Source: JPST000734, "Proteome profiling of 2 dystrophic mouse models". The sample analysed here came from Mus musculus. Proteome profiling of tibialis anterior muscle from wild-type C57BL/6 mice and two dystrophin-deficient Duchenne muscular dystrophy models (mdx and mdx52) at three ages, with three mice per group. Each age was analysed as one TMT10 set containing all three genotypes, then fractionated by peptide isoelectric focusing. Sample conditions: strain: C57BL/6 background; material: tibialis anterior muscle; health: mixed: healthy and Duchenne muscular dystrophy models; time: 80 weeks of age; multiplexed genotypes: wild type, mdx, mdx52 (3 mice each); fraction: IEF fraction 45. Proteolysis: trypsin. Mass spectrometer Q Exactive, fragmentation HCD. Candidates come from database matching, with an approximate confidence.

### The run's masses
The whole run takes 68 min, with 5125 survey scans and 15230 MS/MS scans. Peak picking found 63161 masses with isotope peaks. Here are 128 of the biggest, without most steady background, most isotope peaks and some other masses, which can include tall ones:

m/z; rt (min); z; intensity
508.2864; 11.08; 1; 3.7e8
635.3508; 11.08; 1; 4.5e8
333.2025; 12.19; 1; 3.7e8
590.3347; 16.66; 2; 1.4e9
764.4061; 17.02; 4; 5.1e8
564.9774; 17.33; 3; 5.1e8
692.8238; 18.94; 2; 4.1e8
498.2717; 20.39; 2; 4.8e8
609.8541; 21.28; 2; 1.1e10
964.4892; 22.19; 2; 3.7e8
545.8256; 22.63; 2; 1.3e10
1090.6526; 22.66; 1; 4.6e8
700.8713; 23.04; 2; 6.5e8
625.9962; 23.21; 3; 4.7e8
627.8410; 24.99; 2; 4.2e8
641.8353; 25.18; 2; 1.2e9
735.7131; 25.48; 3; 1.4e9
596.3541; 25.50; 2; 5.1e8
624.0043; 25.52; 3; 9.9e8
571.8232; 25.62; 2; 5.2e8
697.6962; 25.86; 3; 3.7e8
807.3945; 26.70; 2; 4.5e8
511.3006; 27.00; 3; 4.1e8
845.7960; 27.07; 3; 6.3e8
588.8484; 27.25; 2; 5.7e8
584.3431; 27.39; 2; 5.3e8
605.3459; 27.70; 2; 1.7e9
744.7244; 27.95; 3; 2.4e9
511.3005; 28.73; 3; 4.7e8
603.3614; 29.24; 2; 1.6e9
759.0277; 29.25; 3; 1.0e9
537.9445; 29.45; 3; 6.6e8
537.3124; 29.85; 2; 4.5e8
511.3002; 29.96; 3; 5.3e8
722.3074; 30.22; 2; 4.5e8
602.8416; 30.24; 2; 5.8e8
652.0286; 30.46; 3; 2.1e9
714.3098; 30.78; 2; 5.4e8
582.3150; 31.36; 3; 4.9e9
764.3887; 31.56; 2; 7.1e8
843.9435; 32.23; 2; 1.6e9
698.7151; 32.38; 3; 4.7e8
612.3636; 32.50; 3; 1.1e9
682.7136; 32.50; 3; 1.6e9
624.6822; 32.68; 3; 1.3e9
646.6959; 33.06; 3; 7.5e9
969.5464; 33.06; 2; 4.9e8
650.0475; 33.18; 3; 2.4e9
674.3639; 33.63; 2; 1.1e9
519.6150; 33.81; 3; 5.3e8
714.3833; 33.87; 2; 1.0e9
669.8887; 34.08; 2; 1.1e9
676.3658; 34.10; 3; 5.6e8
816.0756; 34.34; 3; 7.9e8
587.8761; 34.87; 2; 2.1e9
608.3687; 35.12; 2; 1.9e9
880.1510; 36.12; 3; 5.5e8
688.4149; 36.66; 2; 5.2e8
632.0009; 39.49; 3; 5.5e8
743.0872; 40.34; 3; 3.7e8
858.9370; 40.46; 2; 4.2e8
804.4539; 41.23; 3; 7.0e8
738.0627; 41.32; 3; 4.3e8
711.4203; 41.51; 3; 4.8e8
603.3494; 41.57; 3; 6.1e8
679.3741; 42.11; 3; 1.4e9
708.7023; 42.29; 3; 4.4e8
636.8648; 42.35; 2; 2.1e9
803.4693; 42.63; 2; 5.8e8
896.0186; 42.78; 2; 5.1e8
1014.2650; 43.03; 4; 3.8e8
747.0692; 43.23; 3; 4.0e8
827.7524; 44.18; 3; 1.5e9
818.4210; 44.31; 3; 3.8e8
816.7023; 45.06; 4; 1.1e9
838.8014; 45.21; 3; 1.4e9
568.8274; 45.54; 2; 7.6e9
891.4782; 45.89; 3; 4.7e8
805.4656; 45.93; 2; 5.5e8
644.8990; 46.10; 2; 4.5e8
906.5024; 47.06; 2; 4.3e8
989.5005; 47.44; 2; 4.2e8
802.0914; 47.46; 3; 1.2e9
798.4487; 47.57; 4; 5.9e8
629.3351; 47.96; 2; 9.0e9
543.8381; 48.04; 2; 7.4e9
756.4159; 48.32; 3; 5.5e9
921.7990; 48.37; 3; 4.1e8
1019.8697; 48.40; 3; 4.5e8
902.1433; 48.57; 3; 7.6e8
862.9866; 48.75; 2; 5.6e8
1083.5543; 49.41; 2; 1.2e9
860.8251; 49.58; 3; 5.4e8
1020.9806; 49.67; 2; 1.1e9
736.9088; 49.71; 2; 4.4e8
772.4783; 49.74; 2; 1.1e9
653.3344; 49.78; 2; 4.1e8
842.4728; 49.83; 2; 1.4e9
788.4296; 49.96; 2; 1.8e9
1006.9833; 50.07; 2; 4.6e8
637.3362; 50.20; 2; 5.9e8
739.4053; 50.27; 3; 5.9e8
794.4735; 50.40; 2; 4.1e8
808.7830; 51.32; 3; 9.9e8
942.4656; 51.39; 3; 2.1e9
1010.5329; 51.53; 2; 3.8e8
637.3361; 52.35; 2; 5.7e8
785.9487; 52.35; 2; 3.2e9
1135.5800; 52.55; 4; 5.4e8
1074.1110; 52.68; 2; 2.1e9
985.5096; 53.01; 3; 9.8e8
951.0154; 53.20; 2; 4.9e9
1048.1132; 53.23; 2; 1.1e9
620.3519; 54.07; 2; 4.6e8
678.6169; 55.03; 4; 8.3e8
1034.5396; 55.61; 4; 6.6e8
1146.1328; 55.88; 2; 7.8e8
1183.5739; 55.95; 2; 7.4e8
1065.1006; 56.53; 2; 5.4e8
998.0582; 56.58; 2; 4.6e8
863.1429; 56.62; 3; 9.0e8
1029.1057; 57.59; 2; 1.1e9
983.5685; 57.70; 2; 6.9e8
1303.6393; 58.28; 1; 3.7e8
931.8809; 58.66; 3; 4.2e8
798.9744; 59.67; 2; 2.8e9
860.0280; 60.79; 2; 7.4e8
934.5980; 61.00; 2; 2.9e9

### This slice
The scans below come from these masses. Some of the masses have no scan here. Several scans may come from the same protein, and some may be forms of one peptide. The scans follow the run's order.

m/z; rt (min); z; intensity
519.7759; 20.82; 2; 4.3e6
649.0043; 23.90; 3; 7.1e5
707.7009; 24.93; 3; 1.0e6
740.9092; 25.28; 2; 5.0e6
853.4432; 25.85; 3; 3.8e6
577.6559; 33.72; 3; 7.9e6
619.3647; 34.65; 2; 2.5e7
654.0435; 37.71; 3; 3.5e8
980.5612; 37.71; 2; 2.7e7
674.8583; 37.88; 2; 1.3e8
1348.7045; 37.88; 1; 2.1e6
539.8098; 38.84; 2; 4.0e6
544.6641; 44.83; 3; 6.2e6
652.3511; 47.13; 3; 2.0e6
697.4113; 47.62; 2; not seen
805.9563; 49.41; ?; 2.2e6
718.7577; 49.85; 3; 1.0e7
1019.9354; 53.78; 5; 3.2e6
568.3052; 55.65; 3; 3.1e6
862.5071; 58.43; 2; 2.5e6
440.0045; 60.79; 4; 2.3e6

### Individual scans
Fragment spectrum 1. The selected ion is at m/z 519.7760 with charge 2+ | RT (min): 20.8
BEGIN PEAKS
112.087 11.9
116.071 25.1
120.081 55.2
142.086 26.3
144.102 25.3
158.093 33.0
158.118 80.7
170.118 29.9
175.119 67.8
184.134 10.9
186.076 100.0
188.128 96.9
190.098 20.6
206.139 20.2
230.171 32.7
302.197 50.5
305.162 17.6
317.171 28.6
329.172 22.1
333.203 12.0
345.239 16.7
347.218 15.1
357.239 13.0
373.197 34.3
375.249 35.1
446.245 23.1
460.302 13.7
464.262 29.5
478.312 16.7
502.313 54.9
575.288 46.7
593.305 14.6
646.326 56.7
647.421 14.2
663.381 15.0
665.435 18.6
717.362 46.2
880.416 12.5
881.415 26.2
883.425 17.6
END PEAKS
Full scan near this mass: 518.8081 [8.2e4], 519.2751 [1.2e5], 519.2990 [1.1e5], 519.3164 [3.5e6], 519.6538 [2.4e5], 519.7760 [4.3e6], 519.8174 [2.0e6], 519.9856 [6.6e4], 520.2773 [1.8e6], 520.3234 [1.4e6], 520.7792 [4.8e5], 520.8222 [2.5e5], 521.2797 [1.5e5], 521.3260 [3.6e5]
Proposed sequence: [+229.1629]-SEEAAFR (99%)
From: Alpha-protein kinase 3 (Alpk3, Q924C5)
Peak assignments:
mz,ion
112.087,immonium R-NH3
120.081,immonium F
158.093,y1-NH3
175.119,y1
230.171,intact tag
305.162,y2-NH3
446.245,b2
464.262,y4
575.288,b3
593.305,y5
646.326,b4
717.362,b5

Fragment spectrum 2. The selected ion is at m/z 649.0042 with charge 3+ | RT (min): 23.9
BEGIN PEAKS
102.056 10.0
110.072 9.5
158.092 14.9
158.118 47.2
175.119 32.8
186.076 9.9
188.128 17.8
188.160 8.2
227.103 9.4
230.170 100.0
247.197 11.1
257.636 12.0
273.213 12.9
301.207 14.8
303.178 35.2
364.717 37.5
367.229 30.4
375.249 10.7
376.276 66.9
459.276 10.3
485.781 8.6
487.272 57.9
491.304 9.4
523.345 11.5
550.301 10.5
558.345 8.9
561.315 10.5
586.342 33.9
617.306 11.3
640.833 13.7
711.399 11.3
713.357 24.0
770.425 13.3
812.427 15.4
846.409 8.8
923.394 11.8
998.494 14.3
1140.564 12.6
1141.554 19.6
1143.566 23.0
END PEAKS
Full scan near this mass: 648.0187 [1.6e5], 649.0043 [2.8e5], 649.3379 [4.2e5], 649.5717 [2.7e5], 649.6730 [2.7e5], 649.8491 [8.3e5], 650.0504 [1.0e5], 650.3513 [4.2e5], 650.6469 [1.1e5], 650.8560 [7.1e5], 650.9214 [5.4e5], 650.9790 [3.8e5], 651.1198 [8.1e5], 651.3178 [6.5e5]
Proposed sequence: [+229.1629]-VRQDLEEAQNEQTR (90%)
From: Kinesin-like protein KIF3C (Kif3c, O35066)
Peak assignments:
mz,ion
102.056,immonium E
158.092,y1-NH3
175.119,y1
230.170,intact tag
364.717,b4(2+)
485.781,b6(2+)
550.301,b7(2+)
711.399,b4-NH3
846.409,y7
Apparently also in the isolation window: [+229.1629]-AGEVPSPEAGR (2+), giving y3 303.178, b3 487.272, b4 586.342, y7 713.357, b6 770.425, y8 812.427, y10 998.494

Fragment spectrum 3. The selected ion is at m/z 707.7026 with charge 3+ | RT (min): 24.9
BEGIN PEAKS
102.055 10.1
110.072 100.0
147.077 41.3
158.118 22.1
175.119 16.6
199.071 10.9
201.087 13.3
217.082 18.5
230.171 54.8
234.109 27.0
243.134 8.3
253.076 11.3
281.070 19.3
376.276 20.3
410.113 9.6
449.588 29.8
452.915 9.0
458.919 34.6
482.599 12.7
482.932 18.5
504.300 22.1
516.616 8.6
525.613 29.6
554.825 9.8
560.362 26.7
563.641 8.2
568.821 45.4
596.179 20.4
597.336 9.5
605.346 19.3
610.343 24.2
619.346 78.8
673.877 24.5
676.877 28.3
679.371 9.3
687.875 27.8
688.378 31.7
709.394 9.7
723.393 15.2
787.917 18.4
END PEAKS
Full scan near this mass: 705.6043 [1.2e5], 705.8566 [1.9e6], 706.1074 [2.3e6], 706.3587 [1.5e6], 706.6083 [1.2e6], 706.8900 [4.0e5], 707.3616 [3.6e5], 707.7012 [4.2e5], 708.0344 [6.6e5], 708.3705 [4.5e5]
Proposed sequence: [+229.1629]-QK[+229.1629]YEETHAELEASQ (99%)
From: Myosin-1 (Myh1, Q5SX40) (or a close relative)
Peak assignments:
mz,ion
102.055,immonium E
110.072,immonium H
147.077,y1
201.087,AE internal
217.082,y2-NH3
230.171,intact tag
234.109,y2
243.134,EL internal
504.300,b4(2+)
568.821,b5(2+)
610.343,b6-H2O(2+)
619.346,b6(2+)
687.875,b7(2+)
688.378,b7(2+) 13C
723.393,b8(2+)
787.917,b9(2+)

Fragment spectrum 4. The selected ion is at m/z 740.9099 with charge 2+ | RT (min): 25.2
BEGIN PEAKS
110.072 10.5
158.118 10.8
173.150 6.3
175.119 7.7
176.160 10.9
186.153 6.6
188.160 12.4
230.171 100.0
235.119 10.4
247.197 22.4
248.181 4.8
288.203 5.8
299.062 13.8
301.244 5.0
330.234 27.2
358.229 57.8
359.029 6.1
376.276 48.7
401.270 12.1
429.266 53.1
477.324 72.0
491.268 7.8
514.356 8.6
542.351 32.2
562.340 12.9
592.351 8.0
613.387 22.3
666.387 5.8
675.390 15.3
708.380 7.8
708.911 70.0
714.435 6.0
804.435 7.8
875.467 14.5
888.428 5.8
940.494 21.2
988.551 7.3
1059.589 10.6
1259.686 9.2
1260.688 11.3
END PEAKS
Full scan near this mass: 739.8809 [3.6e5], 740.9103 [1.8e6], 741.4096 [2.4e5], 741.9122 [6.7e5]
Proposed sequence: [+229.1629]-QALAEM[+15.9949]DTK[+229.1629] (99%)
From: Dystonin (Dst, Q91ZU6)
Peak assignments:
mz,ion
230.171,intact tag
330.234,a1
358.229,b1
376.276,y1
401.270,a2
429.266,b2
477.324,y2
514.356,a3
542.351,b3
592.351,y3
613.387,b4
675.390,y4-CH4SO
708.911,p-CH4SO(2+)
804.435,y5-CH4SO
875.467,y6-CH4SO
940.494,b7-CH4SO
988.551,y7-CH4SO
1059.589,y8-CH4SO

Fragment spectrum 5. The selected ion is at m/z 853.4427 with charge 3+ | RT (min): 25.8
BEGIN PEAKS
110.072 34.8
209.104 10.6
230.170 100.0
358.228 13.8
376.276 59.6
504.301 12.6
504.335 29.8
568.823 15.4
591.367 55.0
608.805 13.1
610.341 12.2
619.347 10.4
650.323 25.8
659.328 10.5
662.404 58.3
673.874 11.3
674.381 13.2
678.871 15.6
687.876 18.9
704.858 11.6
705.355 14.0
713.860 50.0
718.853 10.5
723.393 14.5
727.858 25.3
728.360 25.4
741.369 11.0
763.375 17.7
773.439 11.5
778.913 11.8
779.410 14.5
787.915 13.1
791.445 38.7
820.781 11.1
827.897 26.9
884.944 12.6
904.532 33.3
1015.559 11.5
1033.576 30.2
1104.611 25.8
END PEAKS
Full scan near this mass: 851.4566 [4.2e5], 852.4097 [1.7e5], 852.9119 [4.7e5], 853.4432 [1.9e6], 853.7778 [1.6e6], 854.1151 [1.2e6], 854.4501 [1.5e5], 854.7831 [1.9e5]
Proposed sequence: [+229.1629]-QK[+229.1629]YEET[+79.9663]HAELEASQK[+229.1629] (90%)
From: Myosin-1 (Myh1, Q5SX40) (or a close relative)
Peak assignments:
mz,ion
110.072,immonium H
209.104,HA internal
230.170,intact tag
358.228,b1
376.276,y1
504.301,b4(2+)
504.335,y2
568.823,b5(2+)
591.367,y3
610.341,b6-H3PO4(2+)
650.323,b6-H2O(2+)
659.328,b6(2+)
662.404,y4
678.871,b7-H3PO4(2+)
718.853,b7-H2O(2+)
727.858,b7(2+)
728.360,b7(2+) 13C
763.375,b8(2+)
773.439,y5-H2O
778.913,b9-H3PO4(2+)
779.410,K[+229.1629]YEE internal
791.445,y5
820.781,p-H3PO4(3+)
827.897,b9(2+)
904.532,y6
1015.559,y7-H2O
1033.576,y7
1104.611,y8

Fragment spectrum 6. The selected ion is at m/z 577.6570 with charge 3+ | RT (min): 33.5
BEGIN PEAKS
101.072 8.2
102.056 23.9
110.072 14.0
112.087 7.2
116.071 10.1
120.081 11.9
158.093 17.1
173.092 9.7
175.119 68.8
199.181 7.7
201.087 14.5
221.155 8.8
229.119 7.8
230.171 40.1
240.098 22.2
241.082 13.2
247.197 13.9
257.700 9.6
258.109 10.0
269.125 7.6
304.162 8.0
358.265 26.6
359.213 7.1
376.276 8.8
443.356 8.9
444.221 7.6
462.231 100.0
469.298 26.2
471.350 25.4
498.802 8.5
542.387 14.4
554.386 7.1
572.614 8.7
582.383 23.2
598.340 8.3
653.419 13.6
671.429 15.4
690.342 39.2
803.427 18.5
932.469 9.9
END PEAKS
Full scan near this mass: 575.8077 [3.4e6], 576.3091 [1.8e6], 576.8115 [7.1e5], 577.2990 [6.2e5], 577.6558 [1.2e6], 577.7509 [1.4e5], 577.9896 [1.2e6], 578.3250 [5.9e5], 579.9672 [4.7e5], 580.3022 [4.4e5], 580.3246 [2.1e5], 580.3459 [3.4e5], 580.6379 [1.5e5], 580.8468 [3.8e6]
Proposed sequence: [+229.1629]-KIAEQELLDASER (60%) or K[+229.1629]IAEQELLDASER (40%)
The site of the modification is ambiguous.
From: Myosin-1 (Myh1, Q5SX40) (or a close relative)
Peak assignments for the first candidate:
mz,ion
101.072,immonium Q
102.056,immonium E
112.087,immonium R-NH3
158.093,y1-NH3
173.092,AE-CO internal
175.119,y1
201.087,AE internal
229.119,LD internal
230.171,intact tag
240.098,EQ-H2O internal
258.109,EQ internal
304.162,y2
358.265,b1
443.356,a2
444.221,y4-H2O
462.231,y4
471.350,b2
542.387,b3
653.419,b4-H2O
671.429,b4
690.342,y6
803.427,y7
932.469,y8

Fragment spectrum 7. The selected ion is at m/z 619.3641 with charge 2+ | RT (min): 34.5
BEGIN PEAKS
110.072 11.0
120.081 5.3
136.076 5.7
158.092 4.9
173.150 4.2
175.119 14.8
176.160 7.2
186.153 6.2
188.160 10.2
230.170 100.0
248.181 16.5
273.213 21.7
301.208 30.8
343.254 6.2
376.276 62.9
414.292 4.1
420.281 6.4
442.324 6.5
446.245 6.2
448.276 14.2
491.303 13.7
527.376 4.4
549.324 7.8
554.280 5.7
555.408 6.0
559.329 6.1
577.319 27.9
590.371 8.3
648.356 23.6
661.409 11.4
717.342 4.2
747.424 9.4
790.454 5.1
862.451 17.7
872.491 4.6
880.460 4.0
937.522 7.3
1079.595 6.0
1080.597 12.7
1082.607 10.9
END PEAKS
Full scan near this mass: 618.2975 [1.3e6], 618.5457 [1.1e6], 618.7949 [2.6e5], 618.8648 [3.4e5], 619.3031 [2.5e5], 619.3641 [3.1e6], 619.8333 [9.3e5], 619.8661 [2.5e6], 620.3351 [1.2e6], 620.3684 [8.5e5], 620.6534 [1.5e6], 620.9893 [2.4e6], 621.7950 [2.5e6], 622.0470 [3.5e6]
Proposed sequence: [+229.1629]-AFEAVDK[+229.1629] (99%)
From: DnaJ homolog subfamily C member 8 (Dnajc8, Q6NZB0)
Peak assignments:
mz,ion
120.081,immonium F
230.170,intact tag
273.213,a1
301.208,b1
376.276,y1
420.281,a2
448.276,b2
491.303,y2
549.324,a3
577.319,b3
590.371,y3
648.356,b4
661.409,y4
747.424,b5
790.454,y5
862.451,b6
937.522,y6

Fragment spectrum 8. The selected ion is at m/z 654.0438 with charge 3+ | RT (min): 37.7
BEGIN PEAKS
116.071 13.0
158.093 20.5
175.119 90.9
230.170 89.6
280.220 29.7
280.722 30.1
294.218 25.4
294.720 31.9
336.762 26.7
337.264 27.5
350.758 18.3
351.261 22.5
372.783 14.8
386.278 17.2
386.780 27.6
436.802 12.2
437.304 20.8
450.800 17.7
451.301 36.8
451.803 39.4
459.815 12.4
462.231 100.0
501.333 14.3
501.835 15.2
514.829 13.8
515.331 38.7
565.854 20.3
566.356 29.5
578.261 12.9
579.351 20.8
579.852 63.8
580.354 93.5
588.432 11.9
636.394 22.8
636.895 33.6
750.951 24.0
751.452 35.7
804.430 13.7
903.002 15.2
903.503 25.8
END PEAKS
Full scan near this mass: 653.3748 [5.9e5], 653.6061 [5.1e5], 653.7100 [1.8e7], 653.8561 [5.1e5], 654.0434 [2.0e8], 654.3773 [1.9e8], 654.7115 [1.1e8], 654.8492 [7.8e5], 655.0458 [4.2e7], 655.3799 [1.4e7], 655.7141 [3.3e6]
Proposed sequence: [+229.1629]-K[+229.1629]IAEQELLDASER (99%)
From: Myosin-1 (Myh1, Q5SX40) (or a close relative)
Peak assignments:
mz,ion
158.093,y1-NH3
175.119,y1
230.170,intact tag
294.218,b1(2+)
350.758,b2(2+)
386.278,b3(2+)
450.800,b4(2+)
462.231,y4
514.829,b5(2+)
579.351,b6(2+)

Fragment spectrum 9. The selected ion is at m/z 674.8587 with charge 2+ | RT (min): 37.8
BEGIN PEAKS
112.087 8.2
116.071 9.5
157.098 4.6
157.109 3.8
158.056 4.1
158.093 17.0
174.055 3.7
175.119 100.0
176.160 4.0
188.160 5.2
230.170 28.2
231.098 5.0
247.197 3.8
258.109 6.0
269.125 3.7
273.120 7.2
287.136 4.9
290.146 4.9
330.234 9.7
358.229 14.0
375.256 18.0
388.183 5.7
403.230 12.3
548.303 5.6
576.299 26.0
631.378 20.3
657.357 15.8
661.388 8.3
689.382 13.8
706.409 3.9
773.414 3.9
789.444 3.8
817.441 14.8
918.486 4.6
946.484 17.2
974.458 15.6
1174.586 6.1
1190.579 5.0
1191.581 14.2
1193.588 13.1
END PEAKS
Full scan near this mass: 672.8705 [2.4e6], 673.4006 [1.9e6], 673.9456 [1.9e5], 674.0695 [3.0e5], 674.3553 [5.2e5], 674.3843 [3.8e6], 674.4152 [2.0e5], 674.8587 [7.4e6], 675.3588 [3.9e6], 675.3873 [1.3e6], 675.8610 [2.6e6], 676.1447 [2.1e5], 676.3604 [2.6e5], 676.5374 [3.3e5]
Proposed sequence: [+229.1629]-QW[+31.9898]LQEIDR (90%)
From: Ras-related protein Rab-1A (Rab1a, P62821) (or a close relative)
Peak assignments:
mz,ion
112.087,immonium R-NH3
157.109,y1-H2O
158.093,y1-NH3
175.119,y1
230.170,intact tag
258.109,QE internal
273.120,y2-NH3
290.146,y2
330.234,a1
358.229,b1
403.230,y3
548.303,a2
576.299,b2
661.388,a3
689.382,b3
773.414,y6
789.444,a4
817.441,b4
918.486,a5
946.484,b5
974.458,y7-NH3
1174.586,b7

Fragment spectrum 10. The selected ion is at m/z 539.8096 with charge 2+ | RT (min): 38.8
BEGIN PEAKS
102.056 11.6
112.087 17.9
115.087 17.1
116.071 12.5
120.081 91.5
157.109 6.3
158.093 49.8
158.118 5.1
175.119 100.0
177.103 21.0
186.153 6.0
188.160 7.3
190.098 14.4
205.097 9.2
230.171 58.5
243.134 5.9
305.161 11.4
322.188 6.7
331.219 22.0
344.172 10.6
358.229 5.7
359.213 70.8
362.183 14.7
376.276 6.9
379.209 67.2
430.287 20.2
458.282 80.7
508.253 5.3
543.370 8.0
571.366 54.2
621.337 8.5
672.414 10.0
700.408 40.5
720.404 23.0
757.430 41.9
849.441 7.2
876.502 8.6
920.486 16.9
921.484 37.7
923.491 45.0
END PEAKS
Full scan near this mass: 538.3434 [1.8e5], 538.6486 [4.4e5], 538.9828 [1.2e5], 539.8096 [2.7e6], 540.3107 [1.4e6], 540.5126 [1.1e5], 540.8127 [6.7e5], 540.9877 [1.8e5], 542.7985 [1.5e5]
Proposed sequence: [+229.1629]-EVLEGFR (99%)
From: Transforming, acidic coiled-coil containing protein 2 (Tacc2, E9Q8T1)
Peak assignments:
mz,ion
102.056,immonium E
112.087,immonium R-NH3
120.081,immonium F
157.109,y1-H2O
158.093,y1-NH3
175.119,y1
177.103,GF-CO internal
205.097,GF internal
230.171,intact tag
243.134,LE internal
305.161,y2-NH3
322.188,y2
331.219,a1
359.213,b1
362.183,y3-NH3
379.209,y3
430.287,a2
458.282,b2
508.253,y4
543.370,a3
571.366,b3
621.337,y5
672.414,a4
700.408,b4
720.404,y6
757.430,b5

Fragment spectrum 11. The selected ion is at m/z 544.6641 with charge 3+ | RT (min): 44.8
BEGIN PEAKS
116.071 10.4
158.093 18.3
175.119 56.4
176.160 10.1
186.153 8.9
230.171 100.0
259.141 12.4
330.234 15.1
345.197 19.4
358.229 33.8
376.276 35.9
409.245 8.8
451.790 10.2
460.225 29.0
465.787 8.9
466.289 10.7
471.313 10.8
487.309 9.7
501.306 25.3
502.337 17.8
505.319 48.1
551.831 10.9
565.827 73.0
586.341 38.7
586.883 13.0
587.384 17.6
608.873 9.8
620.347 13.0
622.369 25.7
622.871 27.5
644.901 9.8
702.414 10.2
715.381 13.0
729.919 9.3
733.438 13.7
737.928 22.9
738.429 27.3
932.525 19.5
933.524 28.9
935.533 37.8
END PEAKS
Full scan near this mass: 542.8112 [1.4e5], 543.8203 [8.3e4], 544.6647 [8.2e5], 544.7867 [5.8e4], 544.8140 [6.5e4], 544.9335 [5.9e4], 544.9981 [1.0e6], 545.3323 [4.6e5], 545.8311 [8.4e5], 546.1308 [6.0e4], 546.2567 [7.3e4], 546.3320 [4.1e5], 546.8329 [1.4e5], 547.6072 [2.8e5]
Proposed sequence: [+229.1629]-DDK[+229.1629]LAQ[+0.9840]LITR (99%)
From: Myosin-1 (Myh1, Q5SX40) (or a close relative)
Peak assignments:
mz,ion
158.093,y1-NH3
175.119,y1
230.171,intact tag
259.141,y2-NH3
345.197,b1
409.245,b3(2+)
460.225,b2
465.787,b4(2+)
501.306,b5(2+)
502.337,y4
565.827,b6(2+)
586.883,y8(2+)
587.384,y8(2+) 13C
622.369,b7(2+)
622.871,b7(2+) 13C
702.414,y6

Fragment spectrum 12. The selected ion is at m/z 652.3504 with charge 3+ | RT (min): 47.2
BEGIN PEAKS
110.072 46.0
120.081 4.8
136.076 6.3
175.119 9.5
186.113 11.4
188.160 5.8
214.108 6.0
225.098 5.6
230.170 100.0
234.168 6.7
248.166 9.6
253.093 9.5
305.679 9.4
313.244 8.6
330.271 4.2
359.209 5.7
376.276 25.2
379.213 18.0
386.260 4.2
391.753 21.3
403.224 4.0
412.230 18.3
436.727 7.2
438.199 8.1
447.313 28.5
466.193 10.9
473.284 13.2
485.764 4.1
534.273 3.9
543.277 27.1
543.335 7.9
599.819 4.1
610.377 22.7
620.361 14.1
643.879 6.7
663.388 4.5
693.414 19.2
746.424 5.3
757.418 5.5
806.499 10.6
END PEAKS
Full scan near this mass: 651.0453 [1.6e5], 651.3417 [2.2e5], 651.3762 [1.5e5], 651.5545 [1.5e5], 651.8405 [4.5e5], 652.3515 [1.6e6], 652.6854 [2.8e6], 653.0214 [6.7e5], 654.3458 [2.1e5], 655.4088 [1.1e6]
Proposed sequence: [+229.1629]-LDHK[+100.0160]FDLM[+15.9949]YAK[+229.1629] (80%) or something unlisted (20%)
From: Tubulin alpha-4A chain (Tuba4a, P68368) (or a close relative), if the peptide is right
Peak assignments:
mz,ion
110.072,immonium H
120.081,immonium F
136.076,immonium Y
225.098,DH-CO internal
230.170,intact tag
253.093,DH internal
376.276,y1
379.213,y4(2+)
403.224,b4-H2O(2+)
412.230,b4(2+)
447.313,y2
485.764,b5(2+)
534.273,b6-H2O(2+)
543.277,b6(2+)
599.819,b7(2+)
610.377,y3
693.414,y4-CH4SO
757.418,y4
806.499,y5-CH4SO

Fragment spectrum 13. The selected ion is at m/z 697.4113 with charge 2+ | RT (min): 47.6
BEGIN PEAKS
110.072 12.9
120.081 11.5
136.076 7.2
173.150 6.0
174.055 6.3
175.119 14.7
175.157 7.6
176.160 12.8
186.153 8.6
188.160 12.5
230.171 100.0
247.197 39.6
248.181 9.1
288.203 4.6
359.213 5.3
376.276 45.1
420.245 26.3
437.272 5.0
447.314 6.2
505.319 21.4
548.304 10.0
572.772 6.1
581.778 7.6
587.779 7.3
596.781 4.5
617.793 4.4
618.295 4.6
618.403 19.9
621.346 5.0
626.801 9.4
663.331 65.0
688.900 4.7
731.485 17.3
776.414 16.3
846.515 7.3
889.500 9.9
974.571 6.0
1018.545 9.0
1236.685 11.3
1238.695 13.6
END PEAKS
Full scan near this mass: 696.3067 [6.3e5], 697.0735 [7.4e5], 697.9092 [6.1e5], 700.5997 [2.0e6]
Proposed sequence: [+229.1629]-W[+3.9949]QDILEK[+229.1629] (85%) or something unlisted (15%)
From: Dystonin (Dst, Q91ZU6) (or a close relative)
Peak assignments:
mz,ion
230.171,intact tag
376.276,y1
420.245,b1
505.319,y2
548.304,b2
618.403,y3
663.331,b3
688.900,p-NH3(2+)
731.485,y4
776.414,b4
846.515,y5
889.500,b5
974.571,y6
1018.545,b6

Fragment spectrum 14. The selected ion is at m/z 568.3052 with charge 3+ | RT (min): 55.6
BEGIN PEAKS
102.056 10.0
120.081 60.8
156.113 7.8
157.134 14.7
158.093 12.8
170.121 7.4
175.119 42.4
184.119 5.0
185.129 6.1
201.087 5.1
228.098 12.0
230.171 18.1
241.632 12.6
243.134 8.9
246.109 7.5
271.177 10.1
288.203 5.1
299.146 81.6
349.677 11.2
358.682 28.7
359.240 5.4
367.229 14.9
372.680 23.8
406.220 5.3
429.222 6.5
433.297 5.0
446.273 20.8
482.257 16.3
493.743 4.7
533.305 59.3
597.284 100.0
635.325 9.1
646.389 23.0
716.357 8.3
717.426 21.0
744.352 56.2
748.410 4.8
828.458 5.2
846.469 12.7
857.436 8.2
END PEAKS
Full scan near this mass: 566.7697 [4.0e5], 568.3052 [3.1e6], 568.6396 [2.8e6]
Proposed sequence: [+229.1629]-HDDFLEAISSALR (99%)
From: HEAT repeat-containing protein 3 (Heatr3, Q8BQM4)
Peak assignments:
mz,ion
102.056,immonium E
120.081,immonium F
157.134,AI-CO internal
158.093,y1-NH3
175.119,y1
184.119,b1(2+)
185.129,AI internal
201.087,EA internal
228.098,SSA-H2O internal
230.171,intact tag
241.632,b2(2+)
243.134,LE internal
246.109,SSA internal
271.177,y2-NH3
288.203,y2
299.146,b3(2+)
359.240,y3
367.229,b1
372.680,b4(2+)
429.222,b5(2+)
446.273,y4
482.257,b2
493.743,b6(2+)
533.305,y5
597.284,b3
646.389,y6
716.357,a4
717.426,y7
744.352,b4
828.458,y8-H2O
846.469,y8
857.436,b5

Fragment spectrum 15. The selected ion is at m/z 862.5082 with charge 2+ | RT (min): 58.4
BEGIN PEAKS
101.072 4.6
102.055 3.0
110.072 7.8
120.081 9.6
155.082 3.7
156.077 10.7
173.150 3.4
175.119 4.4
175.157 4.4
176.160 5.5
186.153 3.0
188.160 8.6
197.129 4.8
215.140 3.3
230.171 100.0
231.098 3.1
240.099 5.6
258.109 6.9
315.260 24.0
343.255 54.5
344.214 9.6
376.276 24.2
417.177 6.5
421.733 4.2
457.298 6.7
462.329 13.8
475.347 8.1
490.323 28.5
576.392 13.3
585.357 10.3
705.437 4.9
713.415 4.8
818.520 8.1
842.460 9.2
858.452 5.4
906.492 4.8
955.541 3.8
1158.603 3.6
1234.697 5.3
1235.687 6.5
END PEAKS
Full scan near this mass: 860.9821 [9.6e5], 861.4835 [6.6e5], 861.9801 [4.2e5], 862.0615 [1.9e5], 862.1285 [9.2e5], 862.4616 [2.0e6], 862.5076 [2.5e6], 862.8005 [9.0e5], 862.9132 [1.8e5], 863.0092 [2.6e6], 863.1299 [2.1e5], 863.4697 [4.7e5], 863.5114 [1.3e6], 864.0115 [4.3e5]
Proposed sequence: [+229.1629]-LFPGFDLETVK[+229.1629] (99%)
From: Asparagine synthetase [glutamine-hydrolyzing] (Asns, Q61024)
Peak assignments:
mz,ion
102.055,immonium E
120.081,immonium F
155.082,PG internal
230.171,intact tag
231.098,ET internal
315.260,a1
343.255,b1
376.276,y1
417.177,PGFD internal
462.329,a2
475.347,y2
490.323,b2
576.392,y3
705.437,y4
818.520,y5
906.492,b6
1234.697,y9

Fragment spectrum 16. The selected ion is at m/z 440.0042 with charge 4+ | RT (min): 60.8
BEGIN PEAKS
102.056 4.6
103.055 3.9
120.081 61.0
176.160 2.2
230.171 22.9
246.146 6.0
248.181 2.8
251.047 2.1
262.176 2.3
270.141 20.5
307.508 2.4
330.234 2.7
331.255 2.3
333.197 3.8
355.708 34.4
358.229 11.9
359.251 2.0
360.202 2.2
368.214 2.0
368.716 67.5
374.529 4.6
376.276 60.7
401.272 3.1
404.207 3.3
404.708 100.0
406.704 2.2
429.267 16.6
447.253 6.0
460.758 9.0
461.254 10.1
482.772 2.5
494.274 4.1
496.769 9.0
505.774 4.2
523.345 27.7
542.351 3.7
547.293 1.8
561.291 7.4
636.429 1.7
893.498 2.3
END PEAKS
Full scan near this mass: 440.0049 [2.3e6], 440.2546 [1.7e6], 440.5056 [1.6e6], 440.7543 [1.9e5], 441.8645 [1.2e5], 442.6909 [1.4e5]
Proposed sequence: [+229.1629]-QALLDIAELFK[+229.1629] and a calcium ion in place of two protons (+37.947 Da), position not fixed by the fragments (90%)
From: Carnitine O-palmitoyltransferase 1, muscle isoform (Cpt1b, Q924X2)
Peak assignments:
mz,ion
102.056,immonium E
120.081,immonium F
230.171,intact tag
262.176,y2(2+)
330.234,a1
358.229,b1
359.251,y1-NH3
376.276,y1
401.272,a2
429.267,b2
523.345,y2
542.351,b3
636.429,y3

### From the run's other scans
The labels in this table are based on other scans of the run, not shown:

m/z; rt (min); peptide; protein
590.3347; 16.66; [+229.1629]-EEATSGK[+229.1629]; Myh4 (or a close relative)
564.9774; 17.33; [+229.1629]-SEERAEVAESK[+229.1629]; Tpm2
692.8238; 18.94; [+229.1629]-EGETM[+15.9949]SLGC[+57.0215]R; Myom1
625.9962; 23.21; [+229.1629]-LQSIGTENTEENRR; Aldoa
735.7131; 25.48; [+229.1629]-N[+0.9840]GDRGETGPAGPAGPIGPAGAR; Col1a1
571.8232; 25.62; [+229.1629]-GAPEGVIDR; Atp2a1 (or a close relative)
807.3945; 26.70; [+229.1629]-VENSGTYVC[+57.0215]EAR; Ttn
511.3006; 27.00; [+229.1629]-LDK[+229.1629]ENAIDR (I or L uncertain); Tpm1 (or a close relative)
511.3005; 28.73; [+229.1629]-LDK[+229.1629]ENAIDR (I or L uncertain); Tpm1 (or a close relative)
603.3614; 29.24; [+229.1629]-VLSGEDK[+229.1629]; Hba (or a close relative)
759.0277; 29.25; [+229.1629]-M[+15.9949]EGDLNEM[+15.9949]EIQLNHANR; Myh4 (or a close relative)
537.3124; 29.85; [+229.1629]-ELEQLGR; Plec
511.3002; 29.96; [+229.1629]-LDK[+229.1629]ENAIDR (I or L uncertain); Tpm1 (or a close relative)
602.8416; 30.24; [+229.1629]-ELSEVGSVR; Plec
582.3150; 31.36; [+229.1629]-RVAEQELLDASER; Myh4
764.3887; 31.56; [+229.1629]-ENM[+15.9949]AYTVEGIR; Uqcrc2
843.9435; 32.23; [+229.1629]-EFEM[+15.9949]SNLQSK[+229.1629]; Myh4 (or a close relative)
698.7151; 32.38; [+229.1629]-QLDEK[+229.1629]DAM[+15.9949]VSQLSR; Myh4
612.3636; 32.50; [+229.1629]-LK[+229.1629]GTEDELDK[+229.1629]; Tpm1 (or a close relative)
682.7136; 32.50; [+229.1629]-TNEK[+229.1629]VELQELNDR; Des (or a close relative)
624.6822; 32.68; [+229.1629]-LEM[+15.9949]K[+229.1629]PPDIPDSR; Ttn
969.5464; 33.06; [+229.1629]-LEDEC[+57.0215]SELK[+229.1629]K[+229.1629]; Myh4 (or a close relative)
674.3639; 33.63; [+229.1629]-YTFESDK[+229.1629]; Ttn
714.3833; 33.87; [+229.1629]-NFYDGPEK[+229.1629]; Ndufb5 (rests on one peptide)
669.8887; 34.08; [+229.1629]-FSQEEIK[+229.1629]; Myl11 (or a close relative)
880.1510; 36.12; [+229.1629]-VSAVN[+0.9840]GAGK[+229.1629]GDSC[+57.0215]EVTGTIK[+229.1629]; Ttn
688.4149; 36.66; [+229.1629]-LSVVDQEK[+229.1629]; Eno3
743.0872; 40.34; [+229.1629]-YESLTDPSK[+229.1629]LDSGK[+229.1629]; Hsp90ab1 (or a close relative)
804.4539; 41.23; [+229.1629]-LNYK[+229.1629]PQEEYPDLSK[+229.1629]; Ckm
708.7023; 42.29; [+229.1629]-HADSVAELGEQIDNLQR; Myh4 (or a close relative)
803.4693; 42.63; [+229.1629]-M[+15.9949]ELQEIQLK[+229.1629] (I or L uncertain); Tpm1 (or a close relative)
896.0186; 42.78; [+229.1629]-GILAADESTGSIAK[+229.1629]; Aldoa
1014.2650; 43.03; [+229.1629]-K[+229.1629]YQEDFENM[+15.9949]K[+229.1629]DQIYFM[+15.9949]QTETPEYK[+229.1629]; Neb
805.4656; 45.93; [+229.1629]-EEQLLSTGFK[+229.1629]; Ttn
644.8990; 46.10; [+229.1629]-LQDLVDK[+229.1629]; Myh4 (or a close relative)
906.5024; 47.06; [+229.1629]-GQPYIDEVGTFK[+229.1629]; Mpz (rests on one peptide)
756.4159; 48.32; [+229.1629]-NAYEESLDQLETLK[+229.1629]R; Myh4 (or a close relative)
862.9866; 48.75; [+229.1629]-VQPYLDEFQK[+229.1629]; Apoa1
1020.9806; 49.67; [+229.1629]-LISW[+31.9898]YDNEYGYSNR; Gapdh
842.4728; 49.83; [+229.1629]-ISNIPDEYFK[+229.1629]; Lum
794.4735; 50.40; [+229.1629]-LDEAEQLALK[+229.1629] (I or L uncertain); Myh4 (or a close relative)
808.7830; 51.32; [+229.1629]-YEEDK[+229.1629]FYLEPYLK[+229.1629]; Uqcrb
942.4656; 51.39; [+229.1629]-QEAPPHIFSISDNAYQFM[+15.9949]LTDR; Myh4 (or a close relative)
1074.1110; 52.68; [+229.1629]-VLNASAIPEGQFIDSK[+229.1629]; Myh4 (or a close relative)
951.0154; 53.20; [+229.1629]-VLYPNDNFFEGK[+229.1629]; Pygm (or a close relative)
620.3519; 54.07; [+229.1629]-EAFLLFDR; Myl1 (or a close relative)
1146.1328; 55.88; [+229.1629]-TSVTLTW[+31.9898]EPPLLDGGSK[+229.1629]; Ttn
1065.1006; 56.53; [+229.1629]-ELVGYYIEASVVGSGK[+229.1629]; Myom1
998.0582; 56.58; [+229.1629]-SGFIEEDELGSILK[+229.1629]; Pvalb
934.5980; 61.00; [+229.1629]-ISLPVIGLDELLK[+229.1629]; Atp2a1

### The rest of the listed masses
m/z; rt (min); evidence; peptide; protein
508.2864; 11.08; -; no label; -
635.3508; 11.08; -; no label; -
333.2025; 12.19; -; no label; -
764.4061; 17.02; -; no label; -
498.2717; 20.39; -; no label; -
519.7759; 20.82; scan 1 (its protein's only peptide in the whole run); [+229.1629]-SEEAAFR; Alpk3 (rests on one peptide)
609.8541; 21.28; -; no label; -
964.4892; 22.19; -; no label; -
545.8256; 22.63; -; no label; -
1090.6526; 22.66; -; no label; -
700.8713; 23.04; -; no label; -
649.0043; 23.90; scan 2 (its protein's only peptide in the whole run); [+229.1629]-VRQDLEEAQNEQTR; Kif3c (rests on one peptide)
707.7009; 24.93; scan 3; [+229.1629]-QK[+229.1629]YEETHAELEASQ; Myh1 (or a close relative)
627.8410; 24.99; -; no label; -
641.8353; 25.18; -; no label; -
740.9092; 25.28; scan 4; [+229.1629]-QALAEM[+15.9949]DTK[+229.1629]; Dst
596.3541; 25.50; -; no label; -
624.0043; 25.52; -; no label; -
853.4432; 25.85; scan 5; [+229.1629]-QK[+229.1629]YEET[+79.9663]HAELEASQK[+229.1629]; Myh1 (or a close relative)
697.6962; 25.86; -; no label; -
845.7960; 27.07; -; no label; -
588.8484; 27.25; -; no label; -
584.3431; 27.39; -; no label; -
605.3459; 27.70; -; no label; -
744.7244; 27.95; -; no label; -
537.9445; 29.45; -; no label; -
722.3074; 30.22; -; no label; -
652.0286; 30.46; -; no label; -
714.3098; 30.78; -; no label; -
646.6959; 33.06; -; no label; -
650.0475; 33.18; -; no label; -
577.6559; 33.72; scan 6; [+229.1629]-KIAEQELLDASER (site uncertain); Myh1 (or a close relative)
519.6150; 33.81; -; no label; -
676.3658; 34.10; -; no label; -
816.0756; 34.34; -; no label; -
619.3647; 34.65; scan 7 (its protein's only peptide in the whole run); [+229.1629]-AFEAVDK[+229.1629]; Dnajc8 (rests on one peptide)
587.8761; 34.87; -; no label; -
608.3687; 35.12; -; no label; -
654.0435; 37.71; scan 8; [+229.1629]-K[+229.1629]IAEQELLDASER; Myh1 (or a close relative)
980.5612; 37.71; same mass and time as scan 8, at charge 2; [+229.1629]-K[+229.1629]IAEQELLDASER; Myh1 (or a close relative)
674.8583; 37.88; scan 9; [+229.1629]-QW[+31.9898]LQEIDR; Rab1a (or a close relative)
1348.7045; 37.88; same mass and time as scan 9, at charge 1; [+229.1629]-QW[+31.9898]LQEIDR; Rab1a (or a close relative)
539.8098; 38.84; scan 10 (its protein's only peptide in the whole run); [+229.1629]-EVLEGFR; Tacc2 (rests on one peptide)
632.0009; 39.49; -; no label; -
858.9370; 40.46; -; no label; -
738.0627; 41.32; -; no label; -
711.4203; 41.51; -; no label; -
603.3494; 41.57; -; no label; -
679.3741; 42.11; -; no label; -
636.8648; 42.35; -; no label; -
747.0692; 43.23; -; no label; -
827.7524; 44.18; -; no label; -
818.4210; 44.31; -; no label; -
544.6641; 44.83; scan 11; [+229.1629]-DDK[+229.1629]LAQ[+0.9840]LITR; Myh1 (or a close relative)
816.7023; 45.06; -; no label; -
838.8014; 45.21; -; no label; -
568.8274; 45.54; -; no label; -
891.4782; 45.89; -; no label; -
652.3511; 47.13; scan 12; [+229.1629]-LDHK[+100.0160]FDLM[+15.9949]YAK[+229.1629] (uncertain); Tuba4a (or a close relative), if the peptide is right
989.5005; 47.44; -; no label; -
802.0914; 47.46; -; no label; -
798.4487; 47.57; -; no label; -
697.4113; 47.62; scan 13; [+229.1629]-W[+3.9949]QDILEK[+229.1629]; Dst (or a close relative)
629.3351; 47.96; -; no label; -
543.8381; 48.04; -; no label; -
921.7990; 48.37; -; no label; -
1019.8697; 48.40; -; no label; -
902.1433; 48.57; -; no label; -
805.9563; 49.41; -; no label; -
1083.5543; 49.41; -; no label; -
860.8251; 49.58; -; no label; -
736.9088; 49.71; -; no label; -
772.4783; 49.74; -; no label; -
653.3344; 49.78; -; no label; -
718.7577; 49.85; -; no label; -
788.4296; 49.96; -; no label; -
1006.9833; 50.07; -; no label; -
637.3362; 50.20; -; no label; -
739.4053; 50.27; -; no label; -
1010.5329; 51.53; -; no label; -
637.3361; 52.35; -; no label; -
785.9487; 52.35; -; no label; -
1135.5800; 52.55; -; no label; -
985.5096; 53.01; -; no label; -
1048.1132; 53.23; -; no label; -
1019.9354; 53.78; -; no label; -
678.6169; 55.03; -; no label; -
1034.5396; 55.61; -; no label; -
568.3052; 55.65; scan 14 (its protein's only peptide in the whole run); [+229.1629]-HDDFLEAISSALR; Heatr3 (rests on one peptide)
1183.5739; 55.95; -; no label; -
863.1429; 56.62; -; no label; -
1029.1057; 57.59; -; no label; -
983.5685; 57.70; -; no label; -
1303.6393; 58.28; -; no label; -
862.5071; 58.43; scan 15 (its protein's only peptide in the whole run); [+229.1629]-LFPGFDLETVK[+229.1629]; Asns (rests on one peptide)
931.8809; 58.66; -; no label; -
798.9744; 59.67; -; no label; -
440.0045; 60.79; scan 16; [+229.1629]-QALLDIAELFK[+229.1629] plus a calcium ion in place of two protons (+37.947 Da), site not determined; Cpt1b
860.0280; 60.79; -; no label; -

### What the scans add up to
- Scans 3, 5, 6, 8 and 11: 4 peptides of Myosin-1 (Myh1, Q5SX40). These scans cover residues 785-794, 1465-1479 and 1707-1719 of its 1942 residues. Each could also come from a close relative.
- Scans 4 and 13: 2 peptides of Dystonin (Dst, Q91ZU6). These scans cover residues 4528-4536 and 6289-6295 of its 7393 residues. 1 of the peptides could also come from a close relative.